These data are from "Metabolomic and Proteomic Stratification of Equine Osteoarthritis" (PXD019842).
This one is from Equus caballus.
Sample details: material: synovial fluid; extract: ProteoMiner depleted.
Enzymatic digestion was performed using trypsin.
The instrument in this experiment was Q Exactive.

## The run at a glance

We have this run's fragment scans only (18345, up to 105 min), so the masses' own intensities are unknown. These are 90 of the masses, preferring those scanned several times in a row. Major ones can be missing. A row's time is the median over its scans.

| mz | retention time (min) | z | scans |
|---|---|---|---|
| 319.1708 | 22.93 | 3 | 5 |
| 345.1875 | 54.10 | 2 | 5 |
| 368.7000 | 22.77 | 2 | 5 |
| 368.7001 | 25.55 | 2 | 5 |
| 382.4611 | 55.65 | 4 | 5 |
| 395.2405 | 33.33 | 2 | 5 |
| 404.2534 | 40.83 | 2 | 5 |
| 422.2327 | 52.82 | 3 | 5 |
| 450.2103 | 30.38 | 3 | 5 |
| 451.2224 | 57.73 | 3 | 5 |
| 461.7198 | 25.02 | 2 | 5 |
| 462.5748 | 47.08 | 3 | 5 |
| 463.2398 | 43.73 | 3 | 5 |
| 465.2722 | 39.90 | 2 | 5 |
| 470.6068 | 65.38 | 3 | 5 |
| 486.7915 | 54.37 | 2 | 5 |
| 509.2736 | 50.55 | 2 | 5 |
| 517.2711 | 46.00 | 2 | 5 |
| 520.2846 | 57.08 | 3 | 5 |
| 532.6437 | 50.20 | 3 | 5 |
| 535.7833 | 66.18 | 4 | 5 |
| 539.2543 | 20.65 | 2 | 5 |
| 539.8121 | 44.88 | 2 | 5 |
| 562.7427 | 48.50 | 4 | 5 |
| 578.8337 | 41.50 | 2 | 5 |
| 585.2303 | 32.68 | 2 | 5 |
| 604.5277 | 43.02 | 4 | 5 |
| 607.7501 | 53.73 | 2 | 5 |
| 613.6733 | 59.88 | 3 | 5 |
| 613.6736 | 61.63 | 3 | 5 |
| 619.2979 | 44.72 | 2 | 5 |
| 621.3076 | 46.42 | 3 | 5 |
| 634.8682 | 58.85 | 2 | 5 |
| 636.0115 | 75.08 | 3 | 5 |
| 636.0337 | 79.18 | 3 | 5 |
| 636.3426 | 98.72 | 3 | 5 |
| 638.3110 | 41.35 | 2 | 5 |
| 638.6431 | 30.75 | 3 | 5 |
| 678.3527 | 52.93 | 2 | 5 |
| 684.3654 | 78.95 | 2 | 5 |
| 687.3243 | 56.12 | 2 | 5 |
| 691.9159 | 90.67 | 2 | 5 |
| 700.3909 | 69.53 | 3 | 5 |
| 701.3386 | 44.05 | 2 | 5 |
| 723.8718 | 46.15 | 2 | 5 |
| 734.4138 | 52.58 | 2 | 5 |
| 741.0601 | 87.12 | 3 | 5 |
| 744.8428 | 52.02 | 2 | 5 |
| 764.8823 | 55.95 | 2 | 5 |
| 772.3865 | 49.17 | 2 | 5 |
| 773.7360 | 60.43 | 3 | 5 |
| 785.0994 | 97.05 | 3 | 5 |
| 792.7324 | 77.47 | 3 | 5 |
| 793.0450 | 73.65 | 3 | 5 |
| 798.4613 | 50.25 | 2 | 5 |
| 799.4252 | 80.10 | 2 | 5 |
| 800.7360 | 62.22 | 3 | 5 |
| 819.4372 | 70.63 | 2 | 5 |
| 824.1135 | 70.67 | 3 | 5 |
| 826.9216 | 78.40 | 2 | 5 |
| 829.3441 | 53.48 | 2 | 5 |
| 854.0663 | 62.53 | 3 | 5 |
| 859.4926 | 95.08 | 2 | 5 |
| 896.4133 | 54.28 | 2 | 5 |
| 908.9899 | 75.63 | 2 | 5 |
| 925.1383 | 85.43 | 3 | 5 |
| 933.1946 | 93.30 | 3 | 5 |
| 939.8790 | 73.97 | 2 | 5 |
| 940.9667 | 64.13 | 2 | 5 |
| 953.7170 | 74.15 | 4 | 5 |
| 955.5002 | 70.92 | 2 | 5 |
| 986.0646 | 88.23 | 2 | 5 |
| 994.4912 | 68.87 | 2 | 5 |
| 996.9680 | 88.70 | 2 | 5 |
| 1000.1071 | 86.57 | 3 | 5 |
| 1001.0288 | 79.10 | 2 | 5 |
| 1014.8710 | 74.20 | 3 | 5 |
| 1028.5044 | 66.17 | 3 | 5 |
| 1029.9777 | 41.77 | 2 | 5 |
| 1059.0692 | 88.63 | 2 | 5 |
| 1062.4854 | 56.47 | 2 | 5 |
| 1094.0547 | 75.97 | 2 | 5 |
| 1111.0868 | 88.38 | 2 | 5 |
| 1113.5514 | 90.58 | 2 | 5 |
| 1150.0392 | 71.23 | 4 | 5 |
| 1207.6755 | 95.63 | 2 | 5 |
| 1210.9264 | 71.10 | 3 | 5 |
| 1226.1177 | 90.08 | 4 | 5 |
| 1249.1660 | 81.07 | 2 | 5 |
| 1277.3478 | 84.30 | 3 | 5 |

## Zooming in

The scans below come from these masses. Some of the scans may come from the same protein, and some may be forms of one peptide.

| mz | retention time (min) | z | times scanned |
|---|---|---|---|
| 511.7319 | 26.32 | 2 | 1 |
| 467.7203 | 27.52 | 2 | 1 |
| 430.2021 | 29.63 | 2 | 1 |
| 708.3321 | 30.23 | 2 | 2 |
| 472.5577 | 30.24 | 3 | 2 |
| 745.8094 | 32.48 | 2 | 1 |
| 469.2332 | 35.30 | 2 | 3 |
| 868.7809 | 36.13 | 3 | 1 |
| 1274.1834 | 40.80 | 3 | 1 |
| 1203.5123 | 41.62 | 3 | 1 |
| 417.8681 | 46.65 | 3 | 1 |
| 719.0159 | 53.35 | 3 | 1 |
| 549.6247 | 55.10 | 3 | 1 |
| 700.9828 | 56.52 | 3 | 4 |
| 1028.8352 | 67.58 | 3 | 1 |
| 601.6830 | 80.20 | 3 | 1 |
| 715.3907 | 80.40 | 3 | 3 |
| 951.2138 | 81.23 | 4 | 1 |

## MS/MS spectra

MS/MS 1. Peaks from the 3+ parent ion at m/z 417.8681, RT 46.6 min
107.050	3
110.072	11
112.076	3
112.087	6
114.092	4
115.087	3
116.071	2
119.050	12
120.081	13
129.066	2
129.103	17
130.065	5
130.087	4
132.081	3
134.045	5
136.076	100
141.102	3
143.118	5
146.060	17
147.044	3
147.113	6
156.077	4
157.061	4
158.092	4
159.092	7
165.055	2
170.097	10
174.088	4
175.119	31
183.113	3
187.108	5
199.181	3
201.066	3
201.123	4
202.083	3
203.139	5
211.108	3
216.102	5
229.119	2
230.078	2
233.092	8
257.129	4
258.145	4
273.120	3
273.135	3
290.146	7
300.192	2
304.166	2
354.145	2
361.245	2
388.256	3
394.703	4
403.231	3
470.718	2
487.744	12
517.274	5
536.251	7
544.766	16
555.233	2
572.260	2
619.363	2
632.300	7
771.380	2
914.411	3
Matches:
1. YNWRDNLDR: confident
From: Prothrombin (F2, F7BFJ1)
Annotation: 175.119 -> y1 | 290.146 -> y2 | 403.231 -> y3 | 517.274 -> y4 | 632.300 -> y5 | 394.703 -> y6++ | 487.744 -> y7++ | 544.766 -> y8++ | 158.092 -> y1-NH3 | 273.120 -> y2-NH3 | 771.380 -> y6-NH3 | 536.251 -> y8-NH3++ | 201.123 -> internal LD-CO | 202.083 -> internal DN-CO | 229.119 -> internal LD | 230.078 -> internal DN | 572.260 -> internal NWRD | 112.087 -> imm. R-NH3 | 136.076 -> imm. Y | 159.092 -> imm. W

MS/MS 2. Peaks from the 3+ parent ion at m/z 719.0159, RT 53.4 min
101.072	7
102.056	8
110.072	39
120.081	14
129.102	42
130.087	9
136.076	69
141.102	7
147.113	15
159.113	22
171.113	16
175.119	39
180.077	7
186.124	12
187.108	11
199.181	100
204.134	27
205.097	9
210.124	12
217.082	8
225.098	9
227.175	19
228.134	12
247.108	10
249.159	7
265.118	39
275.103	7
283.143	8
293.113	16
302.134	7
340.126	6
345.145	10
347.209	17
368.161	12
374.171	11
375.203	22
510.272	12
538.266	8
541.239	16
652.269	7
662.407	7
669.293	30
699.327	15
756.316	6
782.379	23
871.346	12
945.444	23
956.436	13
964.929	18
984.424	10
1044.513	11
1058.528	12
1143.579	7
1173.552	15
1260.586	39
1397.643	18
Matches:
1. LISVDTEHSDIYLQN[Ammonia-loss]GPDR: leaning
From: Ceruloplasmin (CP, F6PQ46), if the peptide is right
Annotation: 175.119 -> y1 | 541.239 -> y5 | 669.293 -> y6 | 782.379 -> y7 | 945.444 -> y8 | 1058.528 -> y9 | 1173.552 -> y10 | 1260.586 -> y11 | 1397.643 -> y12 | 699.327 -> y12++ | 964.929 -> y17++ | 227.175 -> b2 | 652.269 -> y6-NH3 | 199.181 -> a2 | 159.113 -> internal SV-CO | 187.108 -> internal SV | 217.082 -> internal DT | 225.098 -> internal HS | 302.134 -> internal SVD | 340.126 -> internal HSD | 101.072 -> imm. Q | 102.056 -> imm. E | 110.072 -> imm. H | 136.076 -> imm. Y

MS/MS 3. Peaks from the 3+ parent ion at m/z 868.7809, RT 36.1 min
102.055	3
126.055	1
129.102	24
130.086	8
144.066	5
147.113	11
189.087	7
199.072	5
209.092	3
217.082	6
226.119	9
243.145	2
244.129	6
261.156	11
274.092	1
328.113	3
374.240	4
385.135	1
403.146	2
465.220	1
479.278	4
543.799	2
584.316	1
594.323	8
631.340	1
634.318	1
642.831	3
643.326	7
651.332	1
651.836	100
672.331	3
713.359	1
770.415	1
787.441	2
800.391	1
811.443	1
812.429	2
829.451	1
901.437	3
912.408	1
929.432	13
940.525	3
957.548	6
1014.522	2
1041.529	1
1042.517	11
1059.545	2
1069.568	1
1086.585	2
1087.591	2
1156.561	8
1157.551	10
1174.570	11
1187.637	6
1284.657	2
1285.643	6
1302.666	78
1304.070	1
Matches:
1. NILITTNMVSSQNMANESNPLKGK: doubtful
2. KSLSASTVSTAQESFPSSLGHLQNK: doubtful
More than one peptide fits the precursor and some of the fragments.
From: Transcription initiation factor TFIID subunit 9B-like protein (K9KEL5), if the peptide is right
Annotation under the best match: 147.113 -> y1 | 651.836 -> y12++ | 1087.591 -> b10 | 1302.666 -> b12 | 129.102 -> y1-H2O | 130.086 -> y1-NH3 | 642.831 -> y12-H2O++ | 643.326 -> y12-NH3++ | 1069.568 -> b10-H2O | 1284.657 -> b12-H2O | 1285.643 -> b12-NH3 | 189.087 -> internal ES-CO | 199.072 -> internal ES-H2O | 217.082 -> internal ES | 102.055 -> imm. E

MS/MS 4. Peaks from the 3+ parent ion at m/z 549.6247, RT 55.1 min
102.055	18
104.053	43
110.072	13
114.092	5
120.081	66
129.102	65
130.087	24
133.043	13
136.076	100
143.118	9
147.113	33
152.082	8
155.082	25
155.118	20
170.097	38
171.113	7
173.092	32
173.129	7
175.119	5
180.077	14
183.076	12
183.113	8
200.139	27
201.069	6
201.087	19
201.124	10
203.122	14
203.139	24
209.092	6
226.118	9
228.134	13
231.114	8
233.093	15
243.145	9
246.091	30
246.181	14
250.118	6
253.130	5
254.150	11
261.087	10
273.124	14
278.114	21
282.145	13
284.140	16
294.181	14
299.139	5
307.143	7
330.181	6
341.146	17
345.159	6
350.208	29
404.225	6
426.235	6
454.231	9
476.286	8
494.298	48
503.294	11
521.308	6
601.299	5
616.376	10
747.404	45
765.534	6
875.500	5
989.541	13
Matches:
1. EAVMNINKPENLFK: confident
From: Vitamin K-dependent protein S (PROS1, A0A3Q2HAN3)
Annotation: 147.113 -> y1 | 294.181 -> y2 | 521.308 -> y4 | 747.404 -> y6 | 875.500 -> y7 | 989.541 -> y8 | 201.087 -> b2 | 129.102 -> y1-H2O | 130.087 -> y1-NH3 | 503.294 -> y4-H2O | 183.076 -> b2-H2O | 282.145 -> b3-H2O | 102.055 -> a1 | 173.092 -> a2 | 341.146 -> internal PEN | 345.159 -> internal VMN | 454.231 -> internal PENL | 601.299 -> internal PENLF | 104.053 -> imm. M | 120.081 -> imm. F

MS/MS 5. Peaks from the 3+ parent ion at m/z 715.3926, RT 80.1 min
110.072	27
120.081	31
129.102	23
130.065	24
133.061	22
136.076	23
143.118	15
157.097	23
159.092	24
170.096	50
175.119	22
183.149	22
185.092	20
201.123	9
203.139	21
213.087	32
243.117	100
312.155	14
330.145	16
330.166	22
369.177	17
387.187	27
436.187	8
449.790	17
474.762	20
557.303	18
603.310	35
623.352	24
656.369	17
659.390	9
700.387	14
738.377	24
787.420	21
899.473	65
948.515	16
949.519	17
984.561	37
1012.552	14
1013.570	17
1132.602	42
Matches:
1. [Carbamidomethyl]-RITEVWGIPSPIDTVFTR: doubtful
2. RITE[Carbamidomethyl]VWGIPSPIDTVFTR: doubtful
The doubt is over which residue is modified.
From: SMB domain-containing protein (F6VTD3), if the peptide is right
Annotation under the best match: 175.119 -> y1 | 623.352 -> y5 | 738.377 -> y6 | 948.515 -> y8 | 474.762 -> y8++ | 1132.602 -> y10 | 557.303 -> b4 | 656.369 -> b5 | 899.473 -> b7 | 1012.552 -> b8 | 984.561 -> a8 | 312.155 -> internal TEV-H2O | 330.166 -> internal TEV | 120.081 -> imm. F | 159.092 -> imm. W | 949.519 -> y8 iso1

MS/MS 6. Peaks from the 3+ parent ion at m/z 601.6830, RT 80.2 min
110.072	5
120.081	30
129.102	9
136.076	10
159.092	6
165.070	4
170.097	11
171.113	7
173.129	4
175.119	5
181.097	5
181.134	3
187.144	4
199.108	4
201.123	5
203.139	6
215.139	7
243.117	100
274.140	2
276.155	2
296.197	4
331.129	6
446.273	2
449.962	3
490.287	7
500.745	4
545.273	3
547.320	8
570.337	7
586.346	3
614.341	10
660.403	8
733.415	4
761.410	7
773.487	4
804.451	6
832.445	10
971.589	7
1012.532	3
Matches:
1. RNPFVFAPTLLTVATR: confident
From: Afamin (AFM, F7B3I5)
Annotation: 175.119 -> y1 | 446.273 -> y4 | 547.320 -> y5 | 660.403 -> y6 | 773.487 -> y7 | 971.589 -> y9 | 614.341 -> b5 | 761.410 -> b6 | 832.445 -> b7 | 586.346 -> y11-H2O++ | 1012.532 -> b9-H2O | 733.415 -> a6 | 804.451 -> a7 | 120.081 -> imm. F

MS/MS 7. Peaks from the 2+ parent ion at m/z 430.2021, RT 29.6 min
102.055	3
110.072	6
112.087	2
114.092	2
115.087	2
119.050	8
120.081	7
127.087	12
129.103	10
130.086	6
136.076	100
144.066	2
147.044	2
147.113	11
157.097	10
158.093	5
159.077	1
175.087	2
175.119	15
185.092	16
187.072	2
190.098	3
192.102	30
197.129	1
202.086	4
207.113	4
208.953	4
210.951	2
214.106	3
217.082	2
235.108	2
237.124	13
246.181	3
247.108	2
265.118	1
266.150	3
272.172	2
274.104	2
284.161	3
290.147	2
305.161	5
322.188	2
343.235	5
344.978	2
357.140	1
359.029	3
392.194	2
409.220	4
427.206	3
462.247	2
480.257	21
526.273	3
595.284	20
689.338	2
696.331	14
Matches:
1. YTDASFR: confident
From: Ceruloplasmin (CP, F6PQ46)
Annotation: 175.119 -> y1 | 322.188 -> y2 | 409.220 -> y3 | 480.257 -> y4 | 595.284 -> y5 | 696.331 -> y6 | 265.118 -> b2 | 158.093 -> y1-NH3 | 305.161 -> y2-NH3 | 392.194 -> y3-NH3 | 462.247 -> y4-H2O | 247.108 -> b2-H2O | 237.124 -> a2 | 159.077 -> internal AS | 187.072 -> internal DA | 207.113 -> internal SF-CO | 217.082 -> internal TD | 235.108 -> internal SF | 274.104 -> internal DAS | 112.087 -> imm. R-NH3 | 120.081 -> imm. F | 136.076 -> imm. Y

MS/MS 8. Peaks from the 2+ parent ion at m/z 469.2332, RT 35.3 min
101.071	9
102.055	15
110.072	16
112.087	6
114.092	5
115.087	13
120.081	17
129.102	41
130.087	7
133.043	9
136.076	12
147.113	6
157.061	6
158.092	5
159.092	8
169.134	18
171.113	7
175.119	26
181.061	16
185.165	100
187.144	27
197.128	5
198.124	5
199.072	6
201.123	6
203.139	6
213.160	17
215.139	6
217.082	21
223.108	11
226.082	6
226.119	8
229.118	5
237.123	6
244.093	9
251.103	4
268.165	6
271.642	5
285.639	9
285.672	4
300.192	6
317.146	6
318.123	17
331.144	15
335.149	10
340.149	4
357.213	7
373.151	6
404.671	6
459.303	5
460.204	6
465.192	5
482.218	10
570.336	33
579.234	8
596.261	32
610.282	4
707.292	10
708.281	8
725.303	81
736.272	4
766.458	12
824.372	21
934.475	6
Matches:
1. LVENFC[Carbamidomethyl]R: confident
From: Prothrombin (F2, F7BFJ1)
Annotation: 175.119 -> y1 | 335.149 -> y2 | 482.218 -> y3 | 596.261 -> y4 | 725.303 -> y5 | 824.372 -> y6 | 213.160 -> b2 | 158.092 -> y1-NH3 | 318.123 -> y2-NH3 | 465.192 -> y3-NH3 | 579.234 -> y4-NH3 | 707.292 -> y5-H2O | 708.281 -> y5-NH3 | 185.165 -> a2 | 201.123 -> internal VE-CO | 226.082 -> internal EN-H2O | 229.118 -> internal VE | 244.093 -> internal EN | 102.055 -> imm. E | 112.087 -> imm. R-NH3 | 120.081 -> imm. F | 133.043 -> imm. C(cam)

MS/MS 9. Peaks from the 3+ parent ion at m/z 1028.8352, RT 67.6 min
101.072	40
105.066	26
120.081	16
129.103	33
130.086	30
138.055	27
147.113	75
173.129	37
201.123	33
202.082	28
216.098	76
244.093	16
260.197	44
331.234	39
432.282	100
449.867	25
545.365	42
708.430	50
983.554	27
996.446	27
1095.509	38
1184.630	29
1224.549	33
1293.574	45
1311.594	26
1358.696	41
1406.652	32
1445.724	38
Matches:
1. NSVN[Deamidated]ELSHNVESISQSSSSNFQYITALK: tentative
2. NSVNELSHN[Deamidated]VESISQSSSSNFQYITALK: doubtful
The doubt is over which residue is modified.
From: Fibrinogen beta chain (FGB, F6PH38)
Annotation under the best match: 147.113 -> y1 | 260.197 -> y2 | 331.234 -> y3 | 432.282 -> y4 | 545.365 -> y5 | 708.430 -> y6 | 983.554 -> y8 | 1184.630 -> y10 | 1358.696 -> y12 | 1445.724 -> y13 | 202.082 -> b2 | 996.446 -> b9 | 1095.509 -> b10 | 1224.549 -> b11 | 129.103 -> y1-H2O | 130.086 -> y1-NH3 | 1293.574 -> b12-H2O | 1406.652 -> b13-H2O | 173.129 -> internal LS-CO | 201.123 -> internal LS | 216.098 -> internal SQ | 101.072 -> imm. Q | 120.081 -> imm. F

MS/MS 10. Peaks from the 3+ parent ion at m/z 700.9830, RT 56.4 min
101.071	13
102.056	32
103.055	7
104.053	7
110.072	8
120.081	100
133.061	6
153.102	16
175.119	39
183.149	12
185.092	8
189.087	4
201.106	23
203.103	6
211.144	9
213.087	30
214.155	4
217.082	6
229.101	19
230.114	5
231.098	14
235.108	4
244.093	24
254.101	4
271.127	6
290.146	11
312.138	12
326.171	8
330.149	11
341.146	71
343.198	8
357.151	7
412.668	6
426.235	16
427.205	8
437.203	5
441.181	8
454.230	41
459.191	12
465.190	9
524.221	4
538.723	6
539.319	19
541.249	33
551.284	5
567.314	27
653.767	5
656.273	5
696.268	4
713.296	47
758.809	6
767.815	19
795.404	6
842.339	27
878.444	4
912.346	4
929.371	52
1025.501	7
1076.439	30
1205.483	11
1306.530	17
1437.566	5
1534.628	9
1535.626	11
Matches:
1. LPDQLPMTEFSEGDNHDR: confident
From: Clusterin (CLU, Q29482)
Annotation: 175.119 -> y1 | 290.146 -> y2 | 427.205 -> y3 | 541.249 -> y4 | 271.127 -> y4++ | 656.273 -> y5 | 713.296 -> y6 | 357.151 -> y6++ | 842.339 -> y7 | 929.371 -> y8 | 465.190 -> y8++ | 1076.439 -> y9 | 538.723 -> y9++ | 1205.483 -> y10 | 1306.530 -> y11 | 653.767 -> y11++ | 1437.566 -> y12 | 1534.628 -> y13 | 767.815 -> y13++ | 211.144 -> b2 | 326.171 -> b3 | 454.230 -> b4 | 567.314 -> b5 | 795.404 -> b7 | 1025.501 -> b9 | 524.221 -> y4-NH3 | 696.268 -> y6-NH3 | 412.668 -> y7-H2O++ | 912.346 -> y8-NH3 | 758.809 -> y13-H2O++ | 437.203 -> b4-NH3 | 878.444 -> b8-H2O | 183.149 -> a2 | 426.235 -> a4 | 539.319 -> a5 | 185.092 -> internal PD-CO | 189.087 -> internal SE-CO | 201.106 -> internal PM-CO | 203.103 -> internal TE-CO | 213.087 -> internal PD | 217.082 -> internal SE | 229.101 -> internal PM | 231.098 -> internal TE | 235.108 -> internal FS | 244.093 -> internal DQ | 312.138 -> internal PMT-H2O | 330.149 -> internal PMT | 341.146 -> internal PDQ | 459.191 -> internal PMTE | 551.284 -> internal PDQLP | 101.071 -> imm. Q | 102.056 -> imm. E | 104.053 -> imm. M | 110.072 -> imm. H | 120.081 -> imm. F | 1535.626 -> y13 iso1

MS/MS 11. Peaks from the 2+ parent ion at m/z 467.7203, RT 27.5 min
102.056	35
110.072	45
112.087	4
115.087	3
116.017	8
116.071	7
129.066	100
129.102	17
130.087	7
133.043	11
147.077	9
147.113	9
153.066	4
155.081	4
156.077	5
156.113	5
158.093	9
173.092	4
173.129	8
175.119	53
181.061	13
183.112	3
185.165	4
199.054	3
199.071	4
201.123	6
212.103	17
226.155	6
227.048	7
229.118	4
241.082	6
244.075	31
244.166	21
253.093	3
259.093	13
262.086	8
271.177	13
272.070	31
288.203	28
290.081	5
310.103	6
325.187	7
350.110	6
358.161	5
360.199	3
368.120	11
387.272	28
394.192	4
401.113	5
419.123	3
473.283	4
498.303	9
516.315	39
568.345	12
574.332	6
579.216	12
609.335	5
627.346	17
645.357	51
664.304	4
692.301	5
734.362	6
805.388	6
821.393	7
Matches:
1. EC[Carbamidomethyl]EEVIR: confident
From: Fibrinogen beta chain (FGB, F6PH38)
Annotation: 175.119 -> y1 | 288.203 -> y2 | 387.272 -> y3 | 516.315 -> y4 | 645.357 -> y5 | 805.388 -> y6 | 290.081 -> b2 | 419.123 -> b3 | 158.093 -> y1-NH3 | 271.177 -> y2-NH3 | 498.303 -> y4-H2O | 627.346 -> y5-H2O | 394.192 -> y6-H2O++ | 272.070 -> b2-H2O | 401.113 -> b3-H2O | 102.056 -> a1 | 262.086 -> a2 | 201.123 -> internal EV-CO | 229.118 -> internal EV | 241.082 -> internal EE-H2O | 259.093 -> internal EE | 358.161 -> internal EEV | 112.087 -> imm. R-NH3 | 133.043 -> imm. C(cam)
Likely also present: DDHPNLPK/2 at m/z 468.23, with 147.113 -> y1 | 244.166 -> y2 | 368.120 -> b3 | 568.345 -> y5 | 579.216 -> b5 | 692.301 -> b6

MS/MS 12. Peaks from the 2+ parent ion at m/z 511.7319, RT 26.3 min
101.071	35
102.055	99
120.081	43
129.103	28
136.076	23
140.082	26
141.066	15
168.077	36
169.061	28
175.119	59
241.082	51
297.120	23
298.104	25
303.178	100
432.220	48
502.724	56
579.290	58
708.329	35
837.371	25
Matches:
1. QGEEFEQR: confident
From: Adenylate kinase isoenzyme 1 (AK1, A0A3Q2IFY3)
Annotation: 175.119 -> y1 | 303.178 -> y2 | 432.220 -> y3 | 579.290 -> y4 | 708.329 -> y5 | 837.371 -> y6 | 168.077 -> b2-H2O | 169.061 -> b2-NH3 | 297.120 -> b3-H2O | 298.104 -> b3-NH3 | 101.071 -> a1 | 502.724 -> parent-H2O++ | 102.055 -> imm. E | 120.081 -> imm. F

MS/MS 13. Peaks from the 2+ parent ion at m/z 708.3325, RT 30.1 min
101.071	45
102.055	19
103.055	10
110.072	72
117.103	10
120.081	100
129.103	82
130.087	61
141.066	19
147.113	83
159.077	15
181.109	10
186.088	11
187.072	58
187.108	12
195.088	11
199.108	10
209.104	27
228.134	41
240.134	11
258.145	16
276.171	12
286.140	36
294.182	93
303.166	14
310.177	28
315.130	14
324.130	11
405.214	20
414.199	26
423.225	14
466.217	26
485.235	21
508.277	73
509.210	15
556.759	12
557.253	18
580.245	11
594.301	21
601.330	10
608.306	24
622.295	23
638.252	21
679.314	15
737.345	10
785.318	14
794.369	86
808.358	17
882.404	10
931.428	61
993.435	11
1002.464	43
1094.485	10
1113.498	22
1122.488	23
Matches:
1. ADVQAHGEGQEFK: confident
From: Inter-alpha-trypsin inhibitor heavy chain H1 (ITIH1, A0A9L0S1S1)
Annotation: 147.113 -> y1 | 294.182 -> y2 | 423.225 -> y3 | 608.306 -> y5 | 737.345 -> y6 | 794.369 -> y7 | 931.428 -> y8 | 466.217 -> y8++ | 1002.464 -> y9 | 187.072 -> b2 | 286.140 -> b3 | 414.199 -> b4 | 485.235 -> b5 | 622.295 -> b6 | 679.314 -> b7 | 808.358 -> b8 | 993.435 -> b10 | 1122.488 -> b11 | 129.103 -> y1-H2O | 130.087 -> y1-NH3 | 276.171 -> y2-H2O | 405.214 -> y3-H2O | 1113.498 -> y10-NH3 | 556.759 -> y10-H2O++ | 557.253 -> y10-NH3++ | 159.077 -> a2 | 258.145 -> a3 | 594.301 -> a6 | 1094.485 -> a11 | 181.109 -> internal AH-CO | 186.088 -> internal GQ | 195.088 -> internal HG | 209.104 -> internal AH | 228.134 -> internal VQ | 315.130 -> internal EGQ | 324.130 -> internal HGE | 101.071 -> imm. Q | 102.055 -> imm. E | 110.072 -> imm. H | 120.081 -> imm. F

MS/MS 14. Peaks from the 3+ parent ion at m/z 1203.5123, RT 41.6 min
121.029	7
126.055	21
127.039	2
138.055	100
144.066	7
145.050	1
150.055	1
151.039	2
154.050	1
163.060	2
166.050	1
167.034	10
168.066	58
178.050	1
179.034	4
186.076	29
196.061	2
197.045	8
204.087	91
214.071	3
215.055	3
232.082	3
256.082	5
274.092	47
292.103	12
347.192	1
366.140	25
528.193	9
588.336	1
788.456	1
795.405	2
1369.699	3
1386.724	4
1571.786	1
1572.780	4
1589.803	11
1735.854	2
Matches:
1. QELN[Glycan:HexNAc4Hex6Fuc1NeuAc1]NSLQLAEK: fairly confident
From: Clusterin (CLU, Q29482)
Annotation: 347.192 -> y3 | 588.336 -> y5 | 788.456 -> y7 | 138.055 -> ox HexNAc fragment | 144.066 -> ox HexNAc fragment | 168.066 -> ox HexNAc-2H2O | 186.076 -> ox HexNAc-H2O | 204.087 -> ox HexNAc | 274.092 -> ox NeuAc-H2O | 292.103 -> ox NeuAc | 366.140 -> ox HexHexNAc | 528.193 -> ox Hex2HexNAc | 795.405 -> Y1++ | 1386.724 -> Y0 | 1589.803 -> Y1 | 1735.854 -> Y1+Fuc

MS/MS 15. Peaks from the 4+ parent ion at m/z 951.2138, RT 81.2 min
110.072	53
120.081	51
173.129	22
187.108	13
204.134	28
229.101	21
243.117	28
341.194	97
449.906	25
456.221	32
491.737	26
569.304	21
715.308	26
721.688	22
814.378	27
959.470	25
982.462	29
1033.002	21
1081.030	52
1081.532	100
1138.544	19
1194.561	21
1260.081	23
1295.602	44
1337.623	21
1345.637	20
Matches:
1. VSN[Deamidated]GAGPMVVSLVADENPFAQGALRSEDC[Carbamidomethyl]FILDHGK: fairly confident
From: Gelsolin (GSN, Q28372)
Annotation: 204.134 -> y2 | 341.194 -> y3 | 456.221 -> y4 | 569.304 -> y5 | 1081.030 -> y19++ | 1260.081 -> y22++ | 1295.602 -> y23++ | 187.108 -> b2 | 715.308 -> b8 | 814.378 -> b9 | 982.462 -> b11-H2O | 229.101 -> internal PM | 110.072 -> imm. H | 120.081 -> imm. F | 1081.532 -> y19++ iso1

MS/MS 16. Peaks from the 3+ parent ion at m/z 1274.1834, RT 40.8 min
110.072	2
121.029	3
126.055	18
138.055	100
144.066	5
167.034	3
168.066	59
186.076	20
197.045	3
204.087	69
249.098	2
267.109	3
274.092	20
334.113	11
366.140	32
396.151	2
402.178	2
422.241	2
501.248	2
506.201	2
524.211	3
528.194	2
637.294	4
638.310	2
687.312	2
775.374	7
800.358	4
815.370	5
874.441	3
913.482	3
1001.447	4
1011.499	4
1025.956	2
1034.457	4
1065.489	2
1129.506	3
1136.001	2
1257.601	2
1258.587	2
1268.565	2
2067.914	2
Matches:
1. EHEGAIYPDNTTDFQK with an N-glycan of about 1956 Da, composition not settled: fairly confident
From: Ceruloplasmin (CP, F6PQ46)
Annotation: 422.241 -> y3 | 638.310 -> y5 | 1065.489 -> y9 | 267.109 -> b2 | 396.151 -> b3 | 524.211 -> b5 | 637.294 -> b6 | 800.358 -> b7 | 249.098 -> b2-H2O | 506.201 -> b5-H2O | 138.055 -> ox HexNAc fragment | 144.066 -> ox HexNAc fragment | 168.066 -> ox HexNAc-2H2O | 186.076 -> ox HexNAc-H2O | 204.087 -> ox HexNAc | 366.140 -> ox HexHexNAc | 528.194 -> ox Hex2HexNAc | 1034.457 -> Y1++ | 1136.001 -> Y2++ | 2067.914 -> Y1 | 110.072 -> imm. H

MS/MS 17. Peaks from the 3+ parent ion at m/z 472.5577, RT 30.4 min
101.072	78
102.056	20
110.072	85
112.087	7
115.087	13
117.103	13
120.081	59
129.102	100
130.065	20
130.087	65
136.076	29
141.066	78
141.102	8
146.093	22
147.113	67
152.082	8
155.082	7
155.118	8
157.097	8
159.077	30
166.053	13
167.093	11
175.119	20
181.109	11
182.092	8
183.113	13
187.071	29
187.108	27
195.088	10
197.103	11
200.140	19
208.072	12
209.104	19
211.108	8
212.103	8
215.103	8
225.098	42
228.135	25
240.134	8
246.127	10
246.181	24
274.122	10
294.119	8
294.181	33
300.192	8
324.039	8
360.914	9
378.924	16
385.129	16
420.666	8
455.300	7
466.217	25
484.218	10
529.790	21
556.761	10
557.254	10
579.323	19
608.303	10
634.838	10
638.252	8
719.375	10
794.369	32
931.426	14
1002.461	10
Same neutral mass as scan 13, in a different charge state and at about the same time. Recurring here: scan 13's b2, y1, y2, y5, y7, y8, y8++ and y9.
Matches:
1. ADVQAHGEGQEFK: confident
From: Inter-alpha-trypsin inhibitor heavy chain H1 (ITIH1, A0A9L0S1S1)
Annotation: 147.113 -> y1 | 294.181 -> y2 | 608.303 -> y5 | 794.369 -> y7 | 931.426 -> y8 | 466.217 -> y8++ | 1002.461 -> y9 | 187.071 -> b2 | 129.102 -> y1-H2O | 130.087 -> y1-NH3 | 556.761 -> y10-H2O++ | 557.254 -> y10-NH3++ | 159.077 -> a2 | 101.072 -> imm. Q | 102.056 -> imm. E | 110.072 -> imm. H | 120.081 -> imm. F

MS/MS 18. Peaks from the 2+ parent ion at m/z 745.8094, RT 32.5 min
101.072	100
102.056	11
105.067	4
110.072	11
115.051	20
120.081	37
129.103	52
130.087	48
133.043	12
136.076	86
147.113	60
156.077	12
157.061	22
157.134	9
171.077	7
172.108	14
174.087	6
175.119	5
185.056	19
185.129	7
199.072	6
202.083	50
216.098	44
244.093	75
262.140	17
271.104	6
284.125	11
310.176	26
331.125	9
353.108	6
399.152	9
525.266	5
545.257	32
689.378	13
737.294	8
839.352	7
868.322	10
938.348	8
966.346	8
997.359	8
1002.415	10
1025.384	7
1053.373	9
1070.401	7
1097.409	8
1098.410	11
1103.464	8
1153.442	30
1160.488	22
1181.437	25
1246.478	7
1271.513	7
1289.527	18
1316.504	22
Matches:
1. SNEGTYYESQYK plus a sodium ion in place of a proton (+21.982 Da), site not determined: fairly confident
From: Ceruloplasmin (CP, F6PQ46)
Annotation: 147.113 -> y1 | 310.176 -> y2 | 525.266 -> y4 | 839.352 -> y6 | 1002.415 -> y7 | 1103.464 -> y8 | 1160.488 -> y9 | 1289.527 -> y10 | 202.083 -> b2 | 331.125 -> b3 | 966.346 -> b8 | 1053.373 -> b9 | 1181.437 -> b10 | 129.103 -> y1-H2O | 130.087 -> y1-NH3 | 1271.513 -> y10-H2O | 185.056 -> b2-NH3 | 174.087 -> a2 | 938.348 -> a8 | 1025.384 -> a9 | 1153.442 -> a10 | 737.294 -> parent-NH3++ | 101.072 -> imm. Q | 102.056 -> imm. E | 136.076 -> imm. Y

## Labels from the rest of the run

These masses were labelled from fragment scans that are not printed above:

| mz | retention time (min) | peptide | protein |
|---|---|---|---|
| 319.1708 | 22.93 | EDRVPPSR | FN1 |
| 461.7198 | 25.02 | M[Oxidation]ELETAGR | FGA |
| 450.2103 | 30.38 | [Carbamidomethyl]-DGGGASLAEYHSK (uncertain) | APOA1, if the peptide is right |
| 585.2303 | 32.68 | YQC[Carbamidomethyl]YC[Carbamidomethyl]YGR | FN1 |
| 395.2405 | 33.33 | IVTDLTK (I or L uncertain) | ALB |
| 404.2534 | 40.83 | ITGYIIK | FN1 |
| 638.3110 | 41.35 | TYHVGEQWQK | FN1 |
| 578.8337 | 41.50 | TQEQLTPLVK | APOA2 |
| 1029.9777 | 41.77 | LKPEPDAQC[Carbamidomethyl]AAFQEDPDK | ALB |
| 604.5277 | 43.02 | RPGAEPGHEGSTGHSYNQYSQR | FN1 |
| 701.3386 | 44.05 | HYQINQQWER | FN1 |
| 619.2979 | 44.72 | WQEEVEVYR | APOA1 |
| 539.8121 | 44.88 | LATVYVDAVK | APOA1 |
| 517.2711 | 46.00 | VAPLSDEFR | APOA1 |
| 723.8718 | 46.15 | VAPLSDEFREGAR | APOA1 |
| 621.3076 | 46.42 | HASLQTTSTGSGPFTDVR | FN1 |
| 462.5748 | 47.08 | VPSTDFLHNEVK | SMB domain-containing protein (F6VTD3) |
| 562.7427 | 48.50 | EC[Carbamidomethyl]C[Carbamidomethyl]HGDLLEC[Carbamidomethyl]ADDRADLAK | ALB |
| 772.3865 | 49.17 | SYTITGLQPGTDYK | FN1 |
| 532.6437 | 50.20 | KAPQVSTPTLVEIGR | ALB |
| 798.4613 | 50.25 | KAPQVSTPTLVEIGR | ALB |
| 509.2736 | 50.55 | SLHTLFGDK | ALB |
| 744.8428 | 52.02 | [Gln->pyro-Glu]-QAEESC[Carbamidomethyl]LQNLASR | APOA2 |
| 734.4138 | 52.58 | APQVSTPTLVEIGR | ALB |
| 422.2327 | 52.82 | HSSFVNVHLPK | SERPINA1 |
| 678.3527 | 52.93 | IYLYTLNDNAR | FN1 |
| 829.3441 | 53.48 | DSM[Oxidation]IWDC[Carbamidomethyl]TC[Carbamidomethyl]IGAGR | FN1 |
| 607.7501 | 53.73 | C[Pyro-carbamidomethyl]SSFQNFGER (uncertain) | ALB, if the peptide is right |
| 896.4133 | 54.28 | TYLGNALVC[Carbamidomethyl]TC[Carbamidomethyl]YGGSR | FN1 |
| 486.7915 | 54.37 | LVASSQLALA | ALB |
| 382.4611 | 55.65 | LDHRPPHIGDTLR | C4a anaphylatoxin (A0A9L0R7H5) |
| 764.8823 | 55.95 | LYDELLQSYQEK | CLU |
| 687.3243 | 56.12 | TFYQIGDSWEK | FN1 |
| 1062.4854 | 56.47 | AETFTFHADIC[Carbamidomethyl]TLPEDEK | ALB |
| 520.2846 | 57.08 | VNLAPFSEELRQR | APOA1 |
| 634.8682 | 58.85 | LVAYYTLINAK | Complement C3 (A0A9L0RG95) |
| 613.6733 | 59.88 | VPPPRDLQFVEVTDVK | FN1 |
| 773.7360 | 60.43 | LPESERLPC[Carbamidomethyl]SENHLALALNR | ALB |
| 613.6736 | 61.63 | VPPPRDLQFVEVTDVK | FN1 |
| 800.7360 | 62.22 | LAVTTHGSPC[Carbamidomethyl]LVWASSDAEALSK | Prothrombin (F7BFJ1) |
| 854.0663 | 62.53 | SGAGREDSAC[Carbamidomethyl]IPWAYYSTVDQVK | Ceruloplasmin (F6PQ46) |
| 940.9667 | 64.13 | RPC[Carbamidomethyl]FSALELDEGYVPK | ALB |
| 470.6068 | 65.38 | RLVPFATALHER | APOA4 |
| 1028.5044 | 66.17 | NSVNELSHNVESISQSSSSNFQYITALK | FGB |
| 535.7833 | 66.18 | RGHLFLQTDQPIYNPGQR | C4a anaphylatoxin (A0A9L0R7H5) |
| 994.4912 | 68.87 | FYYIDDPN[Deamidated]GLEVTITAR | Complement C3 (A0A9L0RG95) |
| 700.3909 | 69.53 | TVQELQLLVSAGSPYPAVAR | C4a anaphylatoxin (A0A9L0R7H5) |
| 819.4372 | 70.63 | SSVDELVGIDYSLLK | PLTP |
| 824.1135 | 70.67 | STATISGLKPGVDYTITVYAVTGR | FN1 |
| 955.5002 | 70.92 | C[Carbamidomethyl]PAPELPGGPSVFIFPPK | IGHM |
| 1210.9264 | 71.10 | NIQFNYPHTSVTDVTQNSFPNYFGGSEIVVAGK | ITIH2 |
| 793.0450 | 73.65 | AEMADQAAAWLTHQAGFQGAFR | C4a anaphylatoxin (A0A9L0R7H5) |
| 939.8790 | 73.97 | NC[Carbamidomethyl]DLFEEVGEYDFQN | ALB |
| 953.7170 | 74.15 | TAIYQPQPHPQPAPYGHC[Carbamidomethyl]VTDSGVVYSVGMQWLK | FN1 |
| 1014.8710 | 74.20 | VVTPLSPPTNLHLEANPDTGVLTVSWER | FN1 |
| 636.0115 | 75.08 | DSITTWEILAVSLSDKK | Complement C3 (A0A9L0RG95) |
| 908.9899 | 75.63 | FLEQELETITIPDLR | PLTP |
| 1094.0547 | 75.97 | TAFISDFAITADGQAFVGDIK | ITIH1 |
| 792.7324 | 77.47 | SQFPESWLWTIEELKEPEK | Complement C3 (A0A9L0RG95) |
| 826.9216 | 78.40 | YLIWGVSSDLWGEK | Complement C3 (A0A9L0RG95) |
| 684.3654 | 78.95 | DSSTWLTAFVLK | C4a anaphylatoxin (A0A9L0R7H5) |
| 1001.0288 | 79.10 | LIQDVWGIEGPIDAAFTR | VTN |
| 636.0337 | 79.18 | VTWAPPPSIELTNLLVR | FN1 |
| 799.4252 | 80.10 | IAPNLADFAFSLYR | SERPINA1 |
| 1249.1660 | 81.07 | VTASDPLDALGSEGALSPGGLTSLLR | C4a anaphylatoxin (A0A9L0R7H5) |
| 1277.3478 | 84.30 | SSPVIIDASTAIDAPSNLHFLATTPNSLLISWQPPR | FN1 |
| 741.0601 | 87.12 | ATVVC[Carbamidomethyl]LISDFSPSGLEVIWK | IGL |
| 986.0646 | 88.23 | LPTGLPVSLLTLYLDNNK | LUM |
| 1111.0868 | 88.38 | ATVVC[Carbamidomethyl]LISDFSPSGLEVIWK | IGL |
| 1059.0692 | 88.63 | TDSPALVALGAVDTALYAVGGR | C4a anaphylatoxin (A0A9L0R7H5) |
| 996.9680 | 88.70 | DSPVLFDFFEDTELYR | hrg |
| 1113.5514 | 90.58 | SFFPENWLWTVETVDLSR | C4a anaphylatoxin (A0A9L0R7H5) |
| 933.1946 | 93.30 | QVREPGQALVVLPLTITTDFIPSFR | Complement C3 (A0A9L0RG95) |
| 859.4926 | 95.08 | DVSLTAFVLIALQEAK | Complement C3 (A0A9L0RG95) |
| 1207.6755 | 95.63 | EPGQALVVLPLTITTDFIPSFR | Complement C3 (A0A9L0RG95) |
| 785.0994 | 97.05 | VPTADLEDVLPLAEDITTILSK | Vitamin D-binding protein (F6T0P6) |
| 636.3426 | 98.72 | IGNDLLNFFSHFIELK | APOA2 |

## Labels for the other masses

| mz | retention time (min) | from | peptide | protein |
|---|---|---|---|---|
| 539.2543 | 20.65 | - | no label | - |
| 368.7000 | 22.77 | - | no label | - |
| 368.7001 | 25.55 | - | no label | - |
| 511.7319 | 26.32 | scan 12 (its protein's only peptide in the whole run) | QGEEFEQR | AK1 (rests on one peptide) |
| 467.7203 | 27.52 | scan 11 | EC[Carbamidomethyl]EEVIR | FGB |
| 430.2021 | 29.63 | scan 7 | YTDASFR | Ceruloplasmin (F6PQ46) |
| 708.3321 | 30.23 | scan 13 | ADVQAHGEGQEFK | ITIH1 |
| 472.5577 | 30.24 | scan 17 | ADVQAHGEGQEFK | ITIH1 |
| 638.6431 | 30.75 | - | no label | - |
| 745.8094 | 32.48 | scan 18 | SNEGTYYESQYK + a sodium ion in place of a proton (+21.982 Da) (site open) | Ceruloplasmin (F6PQ46) |
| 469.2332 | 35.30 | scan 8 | LVENFC[Carbamidomethyl]R | Prothrombin (F7BFJ1) |
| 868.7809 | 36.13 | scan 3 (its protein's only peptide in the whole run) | NILITTNMVSSQNMANESNPLKGK (only a guess) | Transcription initiation factor TFIID subunit 9B-like protein (K9KEL5), if the peptide is right (rests on one peptide) |
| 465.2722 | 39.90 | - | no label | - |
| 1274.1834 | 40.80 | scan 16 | EHEGAIYPDNTTDFQK carrying about 1956 Da of N-glycan of unsettled composition | Ceruloplasmin (F6PQ46) |
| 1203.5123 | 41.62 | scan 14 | QELN[Glycan:HexNAc4Hex6Fuc1NeuAc1]NSLQLAEK | CLU |
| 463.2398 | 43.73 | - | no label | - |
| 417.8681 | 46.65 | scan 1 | YNWRDNLDR | Prothrombin (F7BFJ1) |
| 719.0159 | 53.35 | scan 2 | LISVDTEHSDIYLQN[Ammonia-loss]GPDR (uncertain) | Ceruloplasmin (F6PQ46), if the peptide is right |
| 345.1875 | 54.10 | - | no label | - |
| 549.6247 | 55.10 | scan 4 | EAVMNINKPENLFK | PROS1 |
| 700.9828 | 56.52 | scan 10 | LPDQLPMTEFSEGDNHDR | CLU |
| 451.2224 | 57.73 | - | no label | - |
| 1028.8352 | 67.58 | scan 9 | NSVN[Deamidated]ELSHNVESISQSSSSNFQYITALK (site uncertain) | FGB |
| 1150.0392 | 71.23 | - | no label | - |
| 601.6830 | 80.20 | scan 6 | RNPFVFAPTLLTVATR | AFM |
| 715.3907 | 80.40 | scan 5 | [Carbamidomethyl]-RITEVWGIPSPIDTVFTR (only a guess) | SMB domain-containing protein (F6VTD3), if the peptide is right |
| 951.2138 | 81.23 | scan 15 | VSN[Deamidated]GAGPMVVSLVADENPFAQGALRSEDC[Carbamidomethyl]FILDHGK | GSN |
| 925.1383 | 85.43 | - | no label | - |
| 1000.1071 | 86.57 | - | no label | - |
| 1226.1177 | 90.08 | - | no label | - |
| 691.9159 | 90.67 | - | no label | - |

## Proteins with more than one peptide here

- Scans 1 and 8: 2 peptides of Prothrombin (F2, F7BFJ1). These scans cover residues 257-263 and 453-461 of its 622 residues.
- Scans 7, 16 and 18: 3 peptides of Ceruloplasmin (CP, F6PQ46). These scans cover residues 128-143, 427-433 and 484-495 of its 1066 residues. Scan 2 may belong here too.
- Scans 9 and 11: 2 peptides of Fibrinogen beta chain (FGB, F6PH38). These scans cover residues 129-156 and 244-250 of its 495 residues.
- Scans 10 and 14: 2 peptides of Clusterin (CLU, Q29482). These scans cover residues 265-282 and 325-336 of its 449 residues.